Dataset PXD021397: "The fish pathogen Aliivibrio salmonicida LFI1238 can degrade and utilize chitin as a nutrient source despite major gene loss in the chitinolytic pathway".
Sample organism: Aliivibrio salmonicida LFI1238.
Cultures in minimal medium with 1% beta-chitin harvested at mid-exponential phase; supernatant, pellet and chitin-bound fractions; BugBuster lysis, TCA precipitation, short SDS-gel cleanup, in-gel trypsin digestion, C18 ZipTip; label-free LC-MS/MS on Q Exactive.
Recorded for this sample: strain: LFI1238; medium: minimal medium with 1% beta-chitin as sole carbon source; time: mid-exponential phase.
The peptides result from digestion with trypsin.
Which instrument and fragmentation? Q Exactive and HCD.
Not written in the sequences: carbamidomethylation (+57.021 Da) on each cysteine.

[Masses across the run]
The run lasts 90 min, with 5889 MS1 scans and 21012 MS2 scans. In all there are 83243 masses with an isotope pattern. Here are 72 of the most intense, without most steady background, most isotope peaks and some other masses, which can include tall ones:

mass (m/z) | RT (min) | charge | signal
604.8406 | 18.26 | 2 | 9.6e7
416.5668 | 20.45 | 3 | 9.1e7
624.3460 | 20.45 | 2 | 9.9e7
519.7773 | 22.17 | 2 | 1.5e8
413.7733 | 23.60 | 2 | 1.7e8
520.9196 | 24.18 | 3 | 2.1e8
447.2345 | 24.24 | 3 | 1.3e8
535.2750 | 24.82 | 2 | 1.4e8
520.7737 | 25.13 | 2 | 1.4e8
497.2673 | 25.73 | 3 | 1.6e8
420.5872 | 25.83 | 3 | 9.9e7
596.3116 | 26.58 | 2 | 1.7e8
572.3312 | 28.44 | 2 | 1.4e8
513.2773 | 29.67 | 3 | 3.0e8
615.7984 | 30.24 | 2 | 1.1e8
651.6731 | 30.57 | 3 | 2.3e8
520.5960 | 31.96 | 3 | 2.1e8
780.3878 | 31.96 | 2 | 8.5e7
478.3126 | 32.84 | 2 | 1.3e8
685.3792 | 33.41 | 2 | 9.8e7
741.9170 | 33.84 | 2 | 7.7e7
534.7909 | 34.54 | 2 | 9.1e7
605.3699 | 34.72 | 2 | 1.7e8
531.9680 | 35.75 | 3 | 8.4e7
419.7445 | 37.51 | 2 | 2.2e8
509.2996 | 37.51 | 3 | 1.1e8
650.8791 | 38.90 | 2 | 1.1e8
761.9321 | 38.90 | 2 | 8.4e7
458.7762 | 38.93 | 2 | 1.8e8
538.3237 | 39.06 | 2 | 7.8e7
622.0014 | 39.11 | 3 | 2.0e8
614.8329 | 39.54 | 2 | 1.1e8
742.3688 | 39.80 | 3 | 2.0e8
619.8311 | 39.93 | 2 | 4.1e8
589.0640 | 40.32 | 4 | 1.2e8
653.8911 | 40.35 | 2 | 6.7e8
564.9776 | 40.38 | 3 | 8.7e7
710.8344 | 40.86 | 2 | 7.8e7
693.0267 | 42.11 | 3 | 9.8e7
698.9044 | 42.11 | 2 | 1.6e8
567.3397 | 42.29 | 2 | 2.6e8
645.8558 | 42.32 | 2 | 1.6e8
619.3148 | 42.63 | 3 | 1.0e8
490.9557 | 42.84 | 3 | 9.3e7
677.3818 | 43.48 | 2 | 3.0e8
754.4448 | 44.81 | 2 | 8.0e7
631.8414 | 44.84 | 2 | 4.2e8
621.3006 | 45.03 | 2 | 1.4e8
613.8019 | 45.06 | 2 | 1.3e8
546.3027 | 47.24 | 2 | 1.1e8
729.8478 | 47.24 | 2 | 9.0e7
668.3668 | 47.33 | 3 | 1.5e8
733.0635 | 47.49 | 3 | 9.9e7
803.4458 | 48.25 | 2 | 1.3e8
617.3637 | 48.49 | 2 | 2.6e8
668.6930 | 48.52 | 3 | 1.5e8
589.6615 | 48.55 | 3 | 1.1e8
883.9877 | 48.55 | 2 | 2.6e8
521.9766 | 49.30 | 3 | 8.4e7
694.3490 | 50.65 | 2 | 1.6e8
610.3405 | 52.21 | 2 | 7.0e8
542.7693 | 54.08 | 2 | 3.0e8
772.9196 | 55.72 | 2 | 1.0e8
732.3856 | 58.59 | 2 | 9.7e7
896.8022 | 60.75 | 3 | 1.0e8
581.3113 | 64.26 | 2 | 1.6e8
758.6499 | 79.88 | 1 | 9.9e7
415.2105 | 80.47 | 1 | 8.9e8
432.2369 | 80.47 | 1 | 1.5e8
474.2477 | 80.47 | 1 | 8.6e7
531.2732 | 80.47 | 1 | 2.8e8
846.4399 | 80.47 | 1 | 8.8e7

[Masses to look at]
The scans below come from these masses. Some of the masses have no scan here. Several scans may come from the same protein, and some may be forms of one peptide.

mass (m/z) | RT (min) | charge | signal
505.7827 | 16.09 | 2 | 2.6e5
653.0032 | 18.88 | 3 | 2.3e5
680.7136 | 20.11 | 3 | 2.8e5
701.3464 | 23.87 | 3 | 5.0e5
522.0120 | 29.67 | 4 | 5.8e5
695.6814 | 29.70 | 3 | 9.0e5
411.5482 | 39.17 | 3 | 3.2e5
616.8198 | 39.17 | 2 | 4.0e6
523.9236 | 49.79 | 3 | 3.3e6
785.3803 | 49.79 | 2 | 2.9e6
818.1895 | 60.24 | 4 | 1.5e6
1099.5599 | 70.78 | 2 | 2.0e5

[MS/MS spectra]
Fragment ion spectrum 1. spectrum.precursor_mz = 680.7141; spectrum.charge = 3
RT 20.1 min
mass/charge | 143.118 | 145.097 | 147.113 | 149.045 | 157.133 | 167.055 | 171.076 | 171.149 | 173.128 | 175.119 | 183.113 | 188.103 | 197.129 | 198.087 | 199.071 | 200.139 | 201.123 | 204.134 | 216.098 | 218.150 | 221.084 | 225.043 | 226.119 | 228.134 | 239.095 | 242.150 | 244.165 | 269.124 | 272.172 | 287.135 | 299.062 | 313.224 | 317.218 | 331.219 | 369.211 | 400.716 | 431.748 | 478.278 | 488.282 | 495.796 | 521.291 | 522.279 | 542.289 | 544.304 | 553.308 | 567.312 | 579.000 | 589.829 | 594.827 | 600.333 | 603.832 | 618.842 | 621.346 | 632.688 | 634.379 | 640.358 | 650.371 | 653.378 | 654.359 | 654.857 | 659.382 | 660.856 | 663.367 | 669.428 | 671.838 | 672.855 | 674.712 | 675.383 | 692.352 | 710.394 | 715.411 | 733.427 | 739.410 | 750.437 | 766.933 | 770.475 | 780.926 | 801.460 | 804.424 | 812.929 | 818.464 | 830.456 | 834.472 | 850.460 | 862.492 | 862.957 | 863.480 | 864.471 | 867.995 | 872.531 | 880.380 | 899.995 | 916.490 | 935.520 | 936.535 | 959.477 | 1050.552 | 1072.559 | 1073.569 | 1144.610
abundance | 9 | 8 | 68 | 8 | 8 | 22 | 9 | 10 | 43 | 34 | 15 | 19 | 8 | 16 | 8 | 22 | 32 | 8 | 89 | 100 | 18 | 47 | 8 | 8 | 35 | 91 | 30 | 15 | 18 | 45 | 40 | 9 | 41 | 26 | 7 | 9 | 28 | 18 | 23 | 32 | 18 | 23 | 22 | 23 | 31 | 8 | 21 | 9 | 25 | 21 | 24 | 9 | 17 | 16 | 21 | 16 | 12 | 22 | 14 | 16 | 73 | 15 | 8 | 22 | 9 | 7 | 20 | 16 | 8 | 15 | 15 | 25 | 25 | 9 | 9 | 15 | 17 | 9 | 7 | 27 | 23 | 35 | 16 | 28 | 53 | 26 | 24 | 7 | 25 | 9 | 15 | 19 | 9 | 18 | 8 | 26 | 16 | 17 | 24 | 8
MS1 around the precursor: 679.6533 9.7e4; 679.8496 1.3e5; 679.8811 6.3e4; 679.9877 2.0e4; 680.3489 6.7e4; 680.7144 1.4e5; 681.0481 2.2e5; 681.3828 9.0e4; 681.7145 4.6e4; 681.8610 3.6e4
Candidate: AGIVHRLDKDTTGLM(ox)VVAK - 0.99
Source protein: Pseudouridine synthase (rluD, B6EGD4)
Ion assignments: y1+ +K 147.113, y2+ +A 218.150, y3+ +V 317.218, y7+ 733.427, y8+ +T 834.472, y9+ +T 935.520, y10+ +D 1050.552, y11++ +K 589.829, y15++ 850.460, y16++ +V 899.995, y16+++ 600.333, b3+ +AGI 242.150, b5+ +VH 478.278, b6+ +R 634.379, b8+ +LD 862.492, b8++ 431.748, b9++ +K 495.796, b10++ +D 553.308, b11++ +T 603.832, b12++ +T 654.359, b14++ +GL 739.410, b15++ +M(ox) 812.929, y2-H2O+ 200.139, y2-NH3+ 201.123, y6-NH3+ 659.382, y7-CH4SO+ 669.428, y8-CH4SO+ 770.475, y15-CH4SO++ 818.464, y16-CH4SO++ 867.995, b10-H2O++ 544.304, b11-H2O++ 594.827, b15-NH3++ 804.424, precursor-H2O+++ 674.712, int. HRLD 522.279, b12++ isotope 654.857

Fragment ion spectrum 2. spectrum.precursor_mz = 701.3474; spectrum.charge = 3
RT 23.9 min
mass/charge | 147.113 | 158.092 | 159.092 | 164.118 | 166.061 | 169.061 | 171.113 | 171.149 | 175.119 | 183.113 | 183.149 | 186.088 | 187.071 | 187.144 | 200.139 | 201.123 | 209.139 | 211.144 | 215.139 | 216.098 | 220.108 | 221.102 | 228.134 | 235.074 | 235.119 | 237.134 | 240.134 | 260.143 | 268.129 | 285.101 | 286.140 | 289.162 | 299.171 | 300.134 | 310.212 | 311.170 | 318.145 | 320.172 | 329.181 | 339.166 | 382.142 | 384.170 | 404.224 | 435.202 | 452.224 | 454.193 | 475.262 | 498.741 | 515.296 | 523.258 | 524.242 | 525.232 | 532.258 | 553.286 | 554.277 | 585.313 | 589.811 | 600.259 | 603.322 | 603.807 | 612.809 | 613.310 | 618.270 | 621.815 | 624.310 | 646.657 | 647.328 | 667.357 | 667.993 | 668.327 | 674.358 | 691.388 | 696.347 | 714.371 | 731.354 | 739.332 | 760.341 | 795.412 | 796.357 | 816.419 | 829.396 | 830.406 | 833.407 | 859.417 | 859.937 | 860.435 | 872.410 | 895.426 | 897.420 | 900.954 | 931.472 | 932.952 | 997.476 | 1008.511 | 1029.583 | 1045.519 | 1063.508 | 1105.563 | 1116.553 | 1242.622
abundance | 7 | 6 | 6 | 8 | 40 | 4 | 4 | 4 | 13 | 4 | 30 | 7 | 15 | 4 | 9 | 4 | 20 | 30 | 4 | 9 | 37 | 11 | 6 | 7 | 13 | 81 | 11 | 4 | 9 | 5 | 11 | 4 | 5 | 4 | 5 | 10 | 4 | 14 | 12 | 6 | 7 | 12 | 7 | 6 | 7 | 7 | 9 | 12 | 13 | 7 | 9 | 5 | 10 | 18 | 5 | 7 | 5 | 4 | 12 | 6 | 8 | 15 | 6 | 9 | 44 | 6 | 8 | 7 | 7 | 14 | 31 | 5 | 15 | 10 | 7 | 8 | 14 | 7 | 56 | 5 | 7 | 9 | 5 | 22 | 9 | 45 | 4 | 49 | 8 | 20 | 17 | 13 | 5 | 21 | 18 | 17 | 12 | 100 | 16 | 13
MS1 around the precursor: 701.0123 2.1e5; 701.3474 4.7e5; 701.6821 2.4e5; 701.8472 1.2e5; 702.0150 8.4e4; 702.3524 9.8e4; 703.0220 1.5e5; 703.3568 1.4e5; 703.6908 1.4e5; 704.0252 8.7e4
Candidate: VHM(ox)SFLQHPLVGDTAYGGR via the M+1 peak - 0.99
Source protein: Pseudouridine synthase (rluD, B6EGD4)
Ion assignments: y1+ +R 175.119, y3+ +GG 289.162, y4+ +Y 452.224, y5+ +A 523.258, y6+ +T 624.310, y7+ +D 739.332, y8+ +G 796.357, y9+ +V 895.426, y10+ +L 1008.511, y11+ +P 1105.563, y11++ 553.286, y12+ +H 1242.622, y12++ 621.815, y17++ 932.952, y18+++ +H 667.993, b2+ +VH 237.134, b3+ +M(ox) 384.170, b5+ +SF 618.270, b6+ +L 731.354, b7+ +Q 859.417, b8++ +H 498.741, b10++ +PL 603.807, y1-NH3+ 158.092, y4-NH3+ 435.202, y12-H2O++ 612.809, y17-CH4SO++ 900.954, b3-CH4SO+ 320.172, b5-H2O+ 600.259, b6-CH4SO+ 667.357, b7-CH4SO+ 795.412, a2+ 209.139, int. PL-CO 183.149, int. PL 211.144, int. M(ox)S 235.074, int. HP 235.119, int. HM(ox) 285.101, int. PLV 310.212, int. M(ox)SF 382.142, y12-H2O++ isotope 613.310, y18+++ isotope 668.327

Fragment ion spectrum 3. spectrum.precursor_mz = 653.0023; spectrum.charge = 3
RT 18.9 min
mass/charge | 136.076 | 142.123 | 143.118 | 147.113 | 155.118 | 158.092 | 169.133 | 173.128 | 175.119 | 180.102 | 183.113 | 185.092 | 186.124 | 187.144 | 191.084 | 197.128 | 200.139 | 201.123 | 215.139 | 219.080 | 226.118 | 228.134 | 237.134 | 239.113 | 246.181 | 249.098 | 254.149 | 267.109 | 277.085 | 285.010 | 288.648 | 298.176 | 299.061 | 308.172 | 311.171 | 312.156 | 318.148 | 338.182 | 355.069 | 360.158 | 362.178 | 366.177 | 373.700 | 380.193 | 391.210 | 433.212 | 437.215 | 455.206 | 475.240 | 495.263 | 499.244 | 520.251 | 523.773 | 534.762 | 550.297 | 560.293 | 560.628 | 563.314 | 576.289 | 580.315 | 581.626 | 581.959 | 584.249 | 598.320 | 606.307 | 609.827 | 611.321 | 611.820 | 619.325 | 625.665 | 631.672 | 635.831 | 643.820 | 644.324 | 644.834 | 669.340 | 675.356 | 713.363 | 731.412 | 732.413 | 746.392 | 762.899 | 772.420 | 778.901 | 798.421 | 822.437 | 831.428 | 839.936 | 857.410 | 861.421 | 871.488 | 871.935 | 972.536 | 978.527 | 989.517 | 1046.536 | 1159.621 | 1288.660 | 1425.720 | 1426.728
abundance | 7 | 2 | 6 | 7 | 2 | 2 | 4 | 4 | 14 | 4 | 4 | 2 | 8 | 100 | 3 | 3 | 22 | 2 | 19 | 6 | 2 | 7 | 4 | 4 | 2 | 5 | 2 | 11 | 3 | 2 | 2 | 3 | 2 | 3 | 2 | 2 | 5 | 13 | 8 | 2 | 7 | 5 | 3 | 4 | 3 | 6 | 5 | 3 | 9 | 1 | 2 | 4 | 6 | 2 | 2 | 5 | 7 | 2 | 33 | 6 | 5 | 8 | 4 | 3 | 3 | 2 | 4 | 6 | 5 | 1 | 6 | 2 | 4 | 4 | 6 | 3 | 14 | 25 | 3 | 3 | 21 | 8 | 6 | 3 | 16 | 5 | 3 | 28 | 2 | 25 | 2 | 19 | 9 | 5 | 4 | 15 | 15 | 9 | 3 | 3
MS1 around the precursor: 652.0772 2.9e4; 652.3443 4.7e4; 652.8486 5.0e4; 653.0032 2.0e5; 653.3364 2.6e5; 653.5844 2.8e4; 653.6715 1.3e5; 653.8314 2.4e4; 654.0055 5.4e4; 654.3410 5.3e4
Candidate: TLM(ox)AVHELGKDAVTHYR - 0.99
Source protein: Pseudouridine synthase (rluD, B6EGD4)
Ion assignments: y1+ +R 175.119, y2+ +Y 338.182, y3+ +H 475.240, y4+ +T 576.289, y4++ 288.648, y5+ +V 675.356, y6+ +A 746.392, y6++ 373.700, y7+ +D 861.421, y8+ +K 989.517, y8++ 495.263, y9+ +G 1046.536, y9++ 523.773, y10+ +L 1159.621, y10++ 580.315, y11+ +E 1288.660, y11++ 644.834, y12+ +H 1425.720, y12++ 713.363, y13++ +V 762.899, y14++ +A 798.421, y15++ +M(ox) 871.935, y15+++ 581.626, b2+ +TL 215.139, b3+ +M(ox) 362.178, b4+ +A 433.212, b6+ +VH 669.340, b11++ 606.307, y1-NH3+ 158.092, y11-H2O++ 635.831, y15-CH4SO++ 839.936, b2-H2O+ 197.128, b3-CH4SO+ 298.176, a2+ 187.144, precursor-CH4SO+++ 631.672, int. VT-CO 173.128, int. VT-H2O 183.113, int. GK 186.124, int. M(ox)A-CO 191.084, int. VT 201.123, int. M(ox)A 219.080, int. VH 237.134, int. TH 239.113, int. HE-H2O 249.098, int. HE 267.109, int. AVH 308.172, int. M(ox)AV 318.148, int. VHE 366.177, int. HEL 380.193, int. AVHE 437.215, int. M(ox)AVH 455.206, immonium Y 136.076, y15+++ isotope 581.959, y12+ isotope 1426.728

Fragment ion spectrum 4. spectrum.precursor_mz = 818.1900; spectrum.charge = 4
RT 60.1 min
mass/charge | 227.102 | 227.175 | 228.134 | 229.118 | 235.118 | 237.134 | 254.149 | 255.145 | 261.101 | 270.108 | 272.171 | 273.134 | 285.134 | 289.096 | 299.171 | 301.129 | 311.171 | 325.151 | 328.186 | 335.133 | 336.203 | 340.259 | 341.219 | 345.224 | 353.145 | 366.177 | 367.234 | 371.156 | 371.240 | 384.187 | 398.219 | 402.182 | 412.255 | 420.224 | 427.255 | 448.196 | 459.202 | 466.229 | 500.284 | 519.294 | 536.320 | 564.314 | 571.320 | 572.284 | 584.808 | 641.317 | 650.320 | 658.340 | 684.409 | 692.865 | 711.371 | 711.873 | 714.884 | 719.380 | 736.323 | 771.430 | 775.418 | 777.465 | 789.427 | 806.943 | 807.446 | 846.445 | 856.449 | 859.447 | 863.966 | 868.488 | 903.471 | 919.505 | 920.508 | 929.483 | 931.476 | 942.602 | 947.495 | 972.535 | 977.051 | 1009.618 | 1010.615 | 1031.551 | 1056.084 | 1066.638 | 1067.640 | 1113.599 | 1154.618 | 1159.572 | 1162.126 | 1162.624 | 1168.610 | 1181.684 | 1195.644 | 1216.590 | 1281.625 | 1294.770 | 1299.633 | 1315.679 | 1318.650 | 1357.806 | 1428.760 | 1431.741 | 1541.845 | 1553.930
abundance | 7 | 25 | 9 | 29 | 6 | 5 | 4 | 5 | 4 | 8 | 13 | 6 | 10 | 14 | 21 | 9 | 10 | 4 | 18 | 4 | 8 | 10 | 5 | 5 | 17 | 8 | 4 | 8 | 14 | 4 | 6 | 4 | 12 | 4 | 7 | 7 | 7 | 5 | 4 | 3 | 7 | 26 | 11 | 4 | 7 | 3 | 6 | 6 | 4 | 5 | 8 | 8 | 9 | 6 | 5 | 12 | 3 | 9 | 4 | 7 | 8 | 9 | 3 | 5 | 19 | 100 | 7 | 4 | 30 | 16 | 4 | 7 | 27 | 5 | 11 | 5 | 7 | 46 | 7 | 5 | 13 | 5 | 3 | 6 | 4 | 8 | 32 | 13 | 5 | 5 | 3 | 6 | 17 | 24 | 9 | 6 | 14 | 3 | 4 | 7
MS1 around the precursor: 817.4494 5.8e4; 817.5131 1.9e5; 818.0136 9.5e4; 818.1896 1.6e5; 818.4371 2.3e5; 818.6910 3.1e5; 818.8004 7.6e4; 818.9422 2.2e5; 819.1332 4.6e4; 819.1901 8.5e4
Candidate: DLVVHPGAGTPDGTILNALLFHYPSIAEVPR - 0.99
Source protein: Pseudouridine synthase (rluD, B6EGD4)
Ion assignments: y2+ +PR 272.171, y3+ +V 371.240, y4+ +E 500.284, y5+ +A 571.320, y6+ +I 684.409, y7+ +S 771.430, y8+ +P 868.488, y9+ +Y 1031.551, y10+ +H 1168.610, y10++ 584.808, y11+ +F 1315.679, y11++ 658.340, y12+ +L 1428.760, y12++ 714.884, y13+ +L 1541.845, y14++ +A 806.943, y15++ +N 863.966, y16++ +L 920.508, y17++ +I 977.051, y19++ +GT 1056.084, y20++ +D 1113.599, y21++ +P 1162.126, b2+ +DL 229.118, b3+ +V 328.186, b4+ +V 427.255, b5+ +H 564.314, b8+ +PGA 789.427, b9+ +G 846.445, b10+ +T 947.495, b12+ +PD 1159.572, b13+ +G 1216.590, y2-NH3+ 255.145, b10-H2O+ 929.483, b14-H2O+ 1299.633, b14-H2O++ 650.320, a5+ 536.320, a10+ 919.505, int. LN 228.134, int. HP 235.118, int. VH 237.134, int. PDG 270.108, int. HY-CO 273.134, int. FH 285.134, int. LNA 299.171, int. HY 301.129, int. VVH 336.203, int. ILN 341.219, int. GTPD 371.156, int. PGAGT 384.187, int. LFH 398.219, int. ILNA 412.255, int. FHY 448.196, y14++ isotope 807.446, y21++ isotope 1162.624
Further peaks fit a co-eluting peptide: ILILNGPNLNLLGLR, 2+, precursor 817.01. Ions: b2+ 227.175, b3+ 340.259, y3+ 345.224, y9+ 1009.618, y10+ 1066.638

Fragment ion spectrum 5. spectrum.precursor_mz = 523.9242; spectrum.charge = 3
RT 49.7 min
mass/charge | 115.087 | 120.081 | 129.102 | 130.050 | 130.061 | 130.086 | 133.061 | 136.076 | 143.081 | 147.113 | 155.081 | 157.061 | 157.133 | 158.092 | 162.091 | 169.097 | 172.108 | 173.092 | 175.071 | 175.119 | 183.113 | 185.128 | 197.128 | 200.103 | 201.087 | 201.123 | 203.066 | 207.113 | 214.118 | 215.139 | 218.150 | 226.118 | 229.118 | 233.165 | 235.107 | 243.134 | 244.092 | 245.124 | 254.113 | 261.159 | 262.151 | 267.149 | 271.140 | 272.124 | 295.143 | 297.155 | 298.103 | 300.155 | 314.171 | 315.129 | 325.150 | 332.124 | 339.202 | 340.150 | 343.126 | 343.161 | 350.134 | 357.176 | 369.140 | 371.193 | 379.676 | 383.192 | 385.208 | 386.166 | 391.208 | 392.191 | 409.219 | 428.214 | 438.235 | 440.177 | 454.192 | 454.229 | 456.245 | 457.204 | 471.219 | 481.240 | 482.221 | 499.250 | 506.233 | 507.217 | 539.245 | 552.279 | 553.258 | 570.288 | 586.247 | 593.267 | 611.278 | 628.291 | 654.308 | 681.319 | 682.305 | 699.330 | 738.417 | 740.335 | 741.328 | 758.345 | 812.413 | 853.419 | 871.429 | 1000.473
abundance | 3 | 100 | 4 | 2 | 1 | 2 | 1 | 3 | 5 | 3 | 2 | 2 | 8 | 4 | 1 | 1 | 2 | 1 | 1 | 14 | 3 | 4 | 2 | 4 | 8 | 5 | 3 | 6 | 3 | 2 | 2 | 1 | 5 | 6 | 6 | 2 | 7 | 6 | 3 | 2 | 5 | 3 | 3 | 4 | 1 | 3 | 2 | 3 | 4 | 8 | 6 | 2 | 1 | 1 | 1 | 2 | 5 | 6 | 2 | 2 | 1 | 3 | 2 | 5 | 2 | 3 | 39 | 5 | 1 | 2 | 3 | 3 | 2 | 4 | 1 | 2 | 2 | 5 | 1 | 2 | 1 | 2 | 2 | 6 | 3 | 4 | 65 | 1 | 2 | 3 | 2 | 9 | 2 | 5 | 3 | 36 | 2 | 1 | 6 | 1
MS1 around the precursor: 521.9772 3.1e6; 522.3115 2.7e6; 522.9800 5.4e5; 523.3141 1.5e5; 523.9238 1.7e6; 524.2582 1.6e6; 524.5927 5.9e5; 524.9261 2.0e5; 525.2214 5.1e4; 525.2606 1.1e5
Candidate: LDQAAAELFSDFSR - 0.99
Source protein: Pseudouridine synthase (rluD, B6EGD4)
Ion assignments: y1+ +R 175.119, y2+ +S 262.151, y3+ +F 409.219, y5+ +SD 611.278, y6+ +F 758.345, y6++ 379.676, y7+ +L 871.429, y8+ +E 1000.473, b2+ +LD 229.118, b3+ +Q 357.176, b4+ +A 428.214, b5+ +A 499.250, b6+ +A 570.288, b7+ +E 699.330, b8+ +L 812.413, y1-NH3+ 158.092, y2-NH3+ 245.124, y3-H2O+ 391.208, y3-NH3+ 392.191, y4-H2O+ 506.233, y4-NH3+ 507.217, y4-NH3++ 254.113, y5-H2O+ 593.267, y6-H2O+ 740.335, y7-H2O+ 853.419, b3-NH3+ 340.150, b5-H2O+ 481.240, b5-NH3+ 482.221, b6-H2O+ 552.279, b6-NH3+ 553.258, b7-H2O+ 681.319, b7-NH3+ 682.305, a2+ 201.123, int. AA-CO 115.087, int. AA 143.081, int. QA-CO 172.108, int. AE-CO 173.092, int. SD-CO 175.071, int. QA 200.103, int. AE 201.087, int. SD 203.066, int. FS-CO 207.113, int. AAA 214.118, int. EL-CO 215.139, int. LF-CO 233.165, int. FS 235.107, int. EL 243.134, int. DQ 244.092, int. LF 261.159, int. QAA 271.140, int. AAE 272.124, int. AEL 314.171, int. DQA 315.129, int. FSD-H2O 332.124, int. AAAE 343.161, int. FSD 350.134, int. AAEL 385.208, int. DQAA 386.166, immonium F 120.081

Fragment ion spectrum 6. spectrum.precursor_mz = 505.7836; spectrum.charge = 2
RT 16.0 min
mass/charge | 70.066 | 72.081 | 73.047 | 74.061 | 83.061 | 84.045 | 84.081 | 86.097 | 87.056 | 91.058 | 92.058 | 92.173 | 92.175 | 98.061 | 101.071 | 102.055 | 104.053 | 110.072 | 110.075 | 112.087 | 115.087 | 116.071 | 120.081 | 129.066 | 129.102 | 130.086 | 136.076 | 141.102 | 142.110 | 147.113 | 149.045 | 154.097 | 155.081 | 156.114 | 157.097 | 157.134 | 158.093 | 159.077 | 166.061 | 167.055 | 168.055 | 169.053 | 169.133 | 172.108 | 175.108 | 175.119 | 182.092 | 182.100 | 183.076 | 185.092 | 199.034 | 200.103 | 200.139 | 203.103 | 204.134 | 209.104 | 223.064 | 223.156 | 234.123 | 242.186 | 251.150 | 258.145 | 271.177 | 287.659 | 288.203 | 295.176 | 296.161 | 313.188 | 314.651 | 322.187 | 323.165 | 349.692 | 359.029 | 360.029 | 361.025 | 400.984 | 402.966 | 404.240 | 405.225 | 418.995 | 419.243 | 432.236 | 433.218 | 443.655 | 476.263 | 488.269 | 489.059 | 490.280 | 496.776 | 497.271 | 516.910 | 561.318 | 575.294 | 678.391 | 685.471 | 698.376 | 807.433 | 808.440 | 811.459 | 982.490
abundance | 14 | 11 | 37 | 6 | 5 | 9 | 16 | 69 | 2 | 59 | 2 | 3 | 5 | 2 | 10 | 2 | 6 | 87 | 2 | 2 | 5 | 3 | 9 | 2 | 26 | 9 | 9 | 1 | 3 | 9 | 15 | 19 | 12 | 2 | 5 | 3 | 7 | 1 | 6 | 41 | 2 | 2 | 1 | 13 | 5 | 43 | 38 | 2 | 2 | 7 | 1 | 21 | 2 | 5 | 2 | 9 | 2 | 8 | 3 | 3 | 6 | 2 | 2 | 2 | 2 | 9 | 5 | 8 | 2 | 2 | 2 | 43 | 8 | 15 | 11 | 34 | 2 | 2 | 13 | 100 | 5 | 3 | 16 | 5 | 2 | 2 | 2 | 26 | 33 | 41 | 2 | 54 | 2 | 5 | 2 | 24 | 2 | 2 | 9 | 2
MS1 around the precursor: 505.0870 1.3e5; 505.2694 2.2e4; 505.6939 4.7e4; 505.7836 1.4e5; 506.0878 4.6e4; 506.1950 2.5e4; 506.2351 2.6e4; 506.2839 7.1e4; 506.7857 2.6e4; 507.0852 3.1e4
Candidate: QALHAAMLR - 0.99
Source protein: Pseudouridine synthase (rluD, B6EGD4)
Ion assignments: y1+ +R 175.119, y2+ +L 288.203, y3+ +M 419.243, y4+ +A 490.280, y5+ +A 561.318, y6+ +H 698.376, y6++ 349.692, y7+ +L 811.459, b2+ +QA 200.103, b3+ +L 313.188, y1-NH3+ 158.093, y2-NH3+ 271.177, b2-H2O+ 182.092, b2-NH3+ 183.076, b3-H2O+ 295.176, b3-NH3+ 296.161, b4-H2O+ 432.236, b4-NH3+ 433.218, b6-NH3+ 575.294, b6-H2O++ 287.659, a1+ 101.071, a2+ 172.108, precursor-H2O++ 496.776, precursor-NH3++ 497.271, int. HA 209.104, int. LH-CO 223.156, int. LH 251.150, int. ALH 322.187, immonium Q-NH3 84.045, immonium L/I 86.097, immonium M 104.053, immonium H 110.072, immonium R-NH3 112.087

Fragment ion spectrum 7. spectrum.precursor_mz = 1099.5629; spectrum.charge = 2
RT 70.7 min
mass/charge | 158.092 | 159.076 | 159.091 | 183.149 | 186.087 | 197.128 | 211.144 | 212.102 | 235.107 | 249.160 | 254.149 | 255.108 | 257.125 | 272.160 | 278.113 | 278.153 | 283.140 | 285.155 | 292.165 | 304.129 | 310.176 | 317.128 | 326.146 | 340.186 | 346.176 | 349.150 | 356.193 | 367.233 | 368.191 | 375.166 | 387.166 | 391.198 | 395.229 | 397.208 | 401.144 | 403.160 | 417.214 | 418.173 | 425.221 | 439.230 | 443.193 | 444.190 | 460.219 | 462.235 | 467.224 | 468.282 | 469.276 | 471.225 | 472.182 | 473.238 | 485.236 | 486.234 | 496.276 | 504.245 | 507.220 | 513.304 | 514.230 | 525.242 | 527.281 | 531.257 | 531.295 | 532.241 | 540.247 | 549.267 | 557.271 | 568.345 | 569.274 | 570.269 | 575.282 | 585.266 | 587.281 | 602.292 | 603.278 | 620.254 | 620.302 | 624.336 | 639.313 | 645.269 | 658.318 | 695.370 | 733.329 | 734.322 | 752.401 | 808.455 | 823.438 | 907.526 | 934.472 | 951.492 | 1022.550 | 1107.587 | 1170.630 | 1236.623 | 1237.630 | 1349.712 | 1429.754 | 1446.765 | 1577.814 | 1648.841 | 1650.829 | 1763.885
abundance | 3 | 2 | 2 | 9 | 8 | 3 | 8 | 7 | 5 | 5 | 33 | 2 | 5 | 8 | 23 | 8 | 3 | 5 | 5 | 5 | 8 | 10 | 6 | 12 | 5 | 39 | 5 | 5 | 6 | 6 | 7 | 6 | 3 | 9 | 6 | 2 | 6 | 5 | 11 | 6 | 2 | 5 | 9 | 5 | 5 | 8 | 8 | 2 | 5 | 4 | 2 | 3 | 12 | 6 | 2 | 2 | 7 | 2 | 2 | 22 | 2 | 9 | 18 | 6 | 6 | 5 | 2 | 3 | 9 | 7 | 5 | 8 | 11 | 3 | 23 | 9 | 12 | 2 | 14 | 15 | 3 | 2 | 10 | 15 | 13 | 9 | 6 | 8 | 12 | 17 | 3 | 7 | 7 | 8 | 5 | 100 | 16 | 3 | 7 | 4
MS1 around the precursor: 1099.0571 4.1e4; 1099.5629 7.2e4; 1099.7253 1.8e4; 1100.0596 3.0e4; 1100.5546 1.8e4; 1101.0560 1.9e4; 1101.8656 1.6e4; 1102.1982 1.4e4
Candidate: unidentified

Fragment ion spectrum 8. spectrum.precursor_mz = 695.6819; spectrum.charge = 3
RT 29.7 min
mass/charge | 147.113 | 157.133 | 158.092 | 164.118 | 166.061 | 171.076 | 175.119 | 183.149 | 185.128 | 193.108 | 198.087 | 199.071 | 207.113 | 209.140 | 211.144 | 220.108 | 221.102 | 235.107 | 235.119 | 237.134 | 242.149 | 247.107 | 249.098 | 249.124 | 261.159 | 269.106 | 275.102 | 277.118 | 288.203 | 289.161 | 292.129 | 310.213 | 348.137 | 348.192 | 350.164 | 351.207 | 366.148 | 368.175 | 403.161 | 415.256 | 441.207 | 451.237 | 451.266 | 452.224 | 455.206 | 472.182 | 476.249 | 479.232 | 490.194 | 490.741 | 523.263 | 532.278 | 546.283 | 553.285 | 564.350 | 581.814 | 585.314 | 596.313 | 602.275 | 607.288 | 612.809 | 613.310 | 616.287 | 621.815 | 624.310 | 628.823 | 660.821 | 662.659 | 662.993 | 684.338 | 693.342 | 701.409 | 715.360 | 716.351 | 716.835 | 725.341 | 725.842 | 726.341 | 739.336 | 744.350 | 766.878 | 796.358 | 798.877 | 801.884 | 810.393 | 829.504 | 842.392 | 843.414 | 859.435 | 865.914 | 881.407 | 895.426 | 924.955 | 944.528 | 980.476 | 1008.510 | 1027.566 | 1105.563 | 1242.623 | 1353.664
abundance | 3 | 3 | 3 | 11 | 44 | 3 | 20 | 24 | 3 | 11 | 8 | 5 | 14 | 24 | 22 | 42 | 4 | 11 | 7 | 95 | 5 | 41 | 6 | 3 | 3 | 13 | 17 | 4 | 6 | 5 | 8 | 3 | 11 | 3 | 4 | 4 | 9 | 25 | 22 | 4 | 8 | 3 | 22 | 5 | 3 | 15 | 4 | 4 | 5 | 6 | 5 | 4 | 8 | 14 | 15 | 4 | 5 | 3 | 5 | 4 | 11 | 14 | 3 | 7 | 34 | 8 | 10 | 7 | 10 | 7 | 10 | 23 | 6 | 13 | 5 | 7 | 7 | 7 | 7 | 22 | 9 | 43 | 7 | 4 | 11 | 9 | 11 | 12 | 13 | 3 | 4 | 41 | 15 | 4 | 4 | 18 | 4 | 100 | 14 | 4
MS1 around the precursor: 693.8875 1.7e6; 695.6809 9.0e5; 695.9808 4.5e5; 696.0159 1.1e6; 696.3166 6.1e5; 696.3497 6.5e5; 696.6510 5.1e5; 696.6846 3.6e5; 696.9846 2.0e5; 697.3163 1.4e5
Candidate: VHMSFLQHPLVGDTAYGGR - 0.99
Source protein: Pseudouridine synthase (rluD, B6EGD4)
Ion assignments: y1+ +R 175.119, y3+ +GG 289.161, y4+ +Y 452.224, y5+ +A 523.263, y6+ +T 624.310, y7+ +D 739.336, y8+ +G 796.358, y9+ +V 895.426, y10+ +L 1008.510, y11+ +P 1105.563, y11++ 553.285, y12+ +H 1242.623, y12++ 621.815, y16++ 859.435, y17++ +M 924.955, y18+++ +H 662.659, b2+ +VH 237.134, b3+ +M 368.175, b4+ +S 455.206, b5+ +F 602.275, b6+ +L 715.360, b7+ +Q 843.414, b8+ +H 980.476, b8++ 490.741, y1-NH3+ 158.092, y6-NH3+ 607.288, y12-H2O++ 612.809, y13-NH3+ 1353.664, b3-H2O+ 350.164, a2+ 209.140, int. PL-CO 183.149, int. SF-CO 207.113, int. PL 211.144, int. SF 235.107, int. HP 235.119, int. LQ 242.149, int. FL 261.159, int. HM 269.106, int. AYG 292.129, int. PLV 310.213, int. MSF-H2O 348.137, int. SFL 348.192, int. MSF 366.148, int. SFLQ 476.249, int. MSFL 479.232, y12-H2O++ isotope 613.310, y18+++ isotope 662.993

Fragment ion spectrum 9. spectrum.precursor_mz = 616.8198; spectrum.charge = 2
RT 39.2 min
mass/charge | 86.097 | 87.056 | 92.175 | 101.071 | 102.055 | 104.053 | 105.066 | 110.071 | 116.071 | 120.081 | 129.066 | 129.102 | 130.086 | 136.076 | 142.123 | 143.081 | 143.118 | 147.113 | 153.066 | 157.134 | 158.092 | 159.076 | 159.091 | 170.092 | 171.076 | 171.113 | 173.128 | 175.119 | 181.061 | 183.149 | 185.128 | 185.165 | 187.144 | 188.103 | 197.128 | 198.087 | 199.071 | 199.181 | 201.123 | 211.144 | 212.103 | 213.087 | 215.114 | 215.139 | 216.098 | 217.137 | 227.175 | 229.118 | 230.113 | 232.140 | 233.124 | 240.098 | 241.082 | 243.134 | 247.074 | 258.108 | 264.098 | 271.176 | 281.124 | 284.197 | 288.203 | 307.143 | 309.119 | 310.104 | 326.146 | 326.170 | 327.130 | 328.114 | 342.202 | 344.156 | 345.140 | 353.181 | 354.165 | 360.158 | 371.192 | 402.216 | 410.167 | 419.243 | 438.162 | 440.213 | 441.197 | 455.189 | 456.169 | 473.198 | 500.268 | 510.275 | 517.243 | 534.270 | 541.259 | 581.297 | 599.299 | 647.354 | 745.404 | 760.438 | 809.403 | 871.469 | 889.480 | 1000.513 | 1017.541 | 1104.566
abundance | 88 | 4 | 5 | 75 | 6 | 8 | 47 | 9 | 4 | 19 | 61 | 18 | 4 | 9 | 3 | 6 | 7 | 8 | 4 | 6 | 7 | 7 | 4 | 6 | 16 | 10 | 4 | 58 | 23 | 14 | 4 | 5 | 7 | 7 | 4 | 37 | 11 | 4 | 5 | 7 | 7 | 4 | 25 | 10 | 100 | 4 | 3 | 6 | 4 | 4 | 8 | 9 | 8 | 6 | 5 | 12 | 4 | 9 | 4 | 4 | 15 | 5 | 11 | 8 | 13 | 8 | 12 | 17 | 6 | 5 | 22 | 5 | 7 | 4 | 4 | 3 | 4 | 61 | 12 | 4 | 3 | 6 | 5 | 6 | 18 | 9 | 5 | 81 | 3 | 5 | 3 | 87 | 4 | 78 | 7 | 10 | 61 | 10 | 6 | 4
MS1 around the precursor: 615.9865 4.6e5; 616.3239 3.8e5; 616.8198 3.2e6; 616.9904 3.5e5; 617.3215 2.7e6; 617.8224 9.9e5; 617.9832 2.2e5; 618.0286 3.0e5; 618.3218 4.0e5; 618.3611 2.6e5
Candidate: GASQELIDMIR - 0.99
Source protein: Pseudouridine synthase (rluD, B6EGD4)
Ion assignments: y1+ +R 175.119, y2+ +I 288.203, y3+ +M 419.243, y4+ +D 534.270, y5+ +I 647.354, y6+ +L 760.438, y7+ +E 889.480, y8+ +Q 1017.541, y9+ +S 1104.566, b2+ +GA 129.066, b3+ +S 216.098, b4+ +Q 344.156, b5+ +E 473.198, y1-NH3+ 158.092, y2-NH3+ 271.176, y3-NH3+ 402.216, y4-NH3+ 517.243, y7-H2O+ 871.469, y8-NH3+ 1000.513, y8-H2O++ 500.268, b3-H2O+ 198.087, b4-H2O+ 326.146, b4-NH3+ 327.130, b5-H2O+ 455.189, b5-NH3+ 456.169, a2+ 101.071, a3+ 188.103, int. AS 159.076, int. LI-CO 199.181, int. ID-CO 201.123, int. EL-CO 215.139, int. LI 227.175, int. ID 229.118, int. QE-CO 230.113, int. QE-H2O 240.098, int. EL 243.134, int. DM 247.074, int. QE 258.108, int. LID 342.202, int. SQE 345.140, int. QEL-H2O 353.181, int. IDM 360.158, int. QEL 371.192, immonium L/I 86.097, immonium E 102.055, immonium M 104.053

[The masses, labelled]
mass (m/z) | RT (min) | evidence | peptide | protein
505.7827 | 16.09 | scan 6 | QALHAAMLR | rluD
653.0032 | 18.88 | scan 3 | TLM(ox)AVHELGKDAVTHYR | rluD
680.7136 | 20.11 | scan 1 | AGIVHRLDKDTTGLM(ox)VVAK | rluD
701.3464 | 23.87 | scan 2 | VHM(ox)SFLQHPLVGDTAYGGR via the M+1 peak | rluD
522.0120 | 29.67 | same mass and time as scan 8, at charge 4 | VHMSFLQHPLVGDTAYGGR | rluD
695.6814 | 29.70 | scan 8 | VHMSFLQHPLVGDTAYGGR | rluD
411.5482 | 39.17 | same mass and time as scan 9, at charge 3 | GASQELIDMIR | rluD
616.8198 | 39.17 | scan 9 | GASQELIDMIR | rluD
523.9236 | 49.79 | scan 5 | LDQAAAELFSDFSR | rluD
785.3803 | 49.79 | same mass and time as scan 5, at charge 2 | LDQAAAELFSDFSR | rluD
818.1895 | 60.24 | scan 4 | DLVVHPGAGTPDGTILNALLFHYPSIAEVPR | rluD
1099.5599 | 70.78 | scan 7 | unlabelled | -

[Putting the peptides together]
- Scans 1, 2, 3, 4, 5, 6, 8 and 9: 7 peptides of Pseudouridine synthase (rluD, B6EGD4). These scans cover residues 20-33, 101-150, 197-213, 238-256, 262-272 and 277-285 of its 324 residues.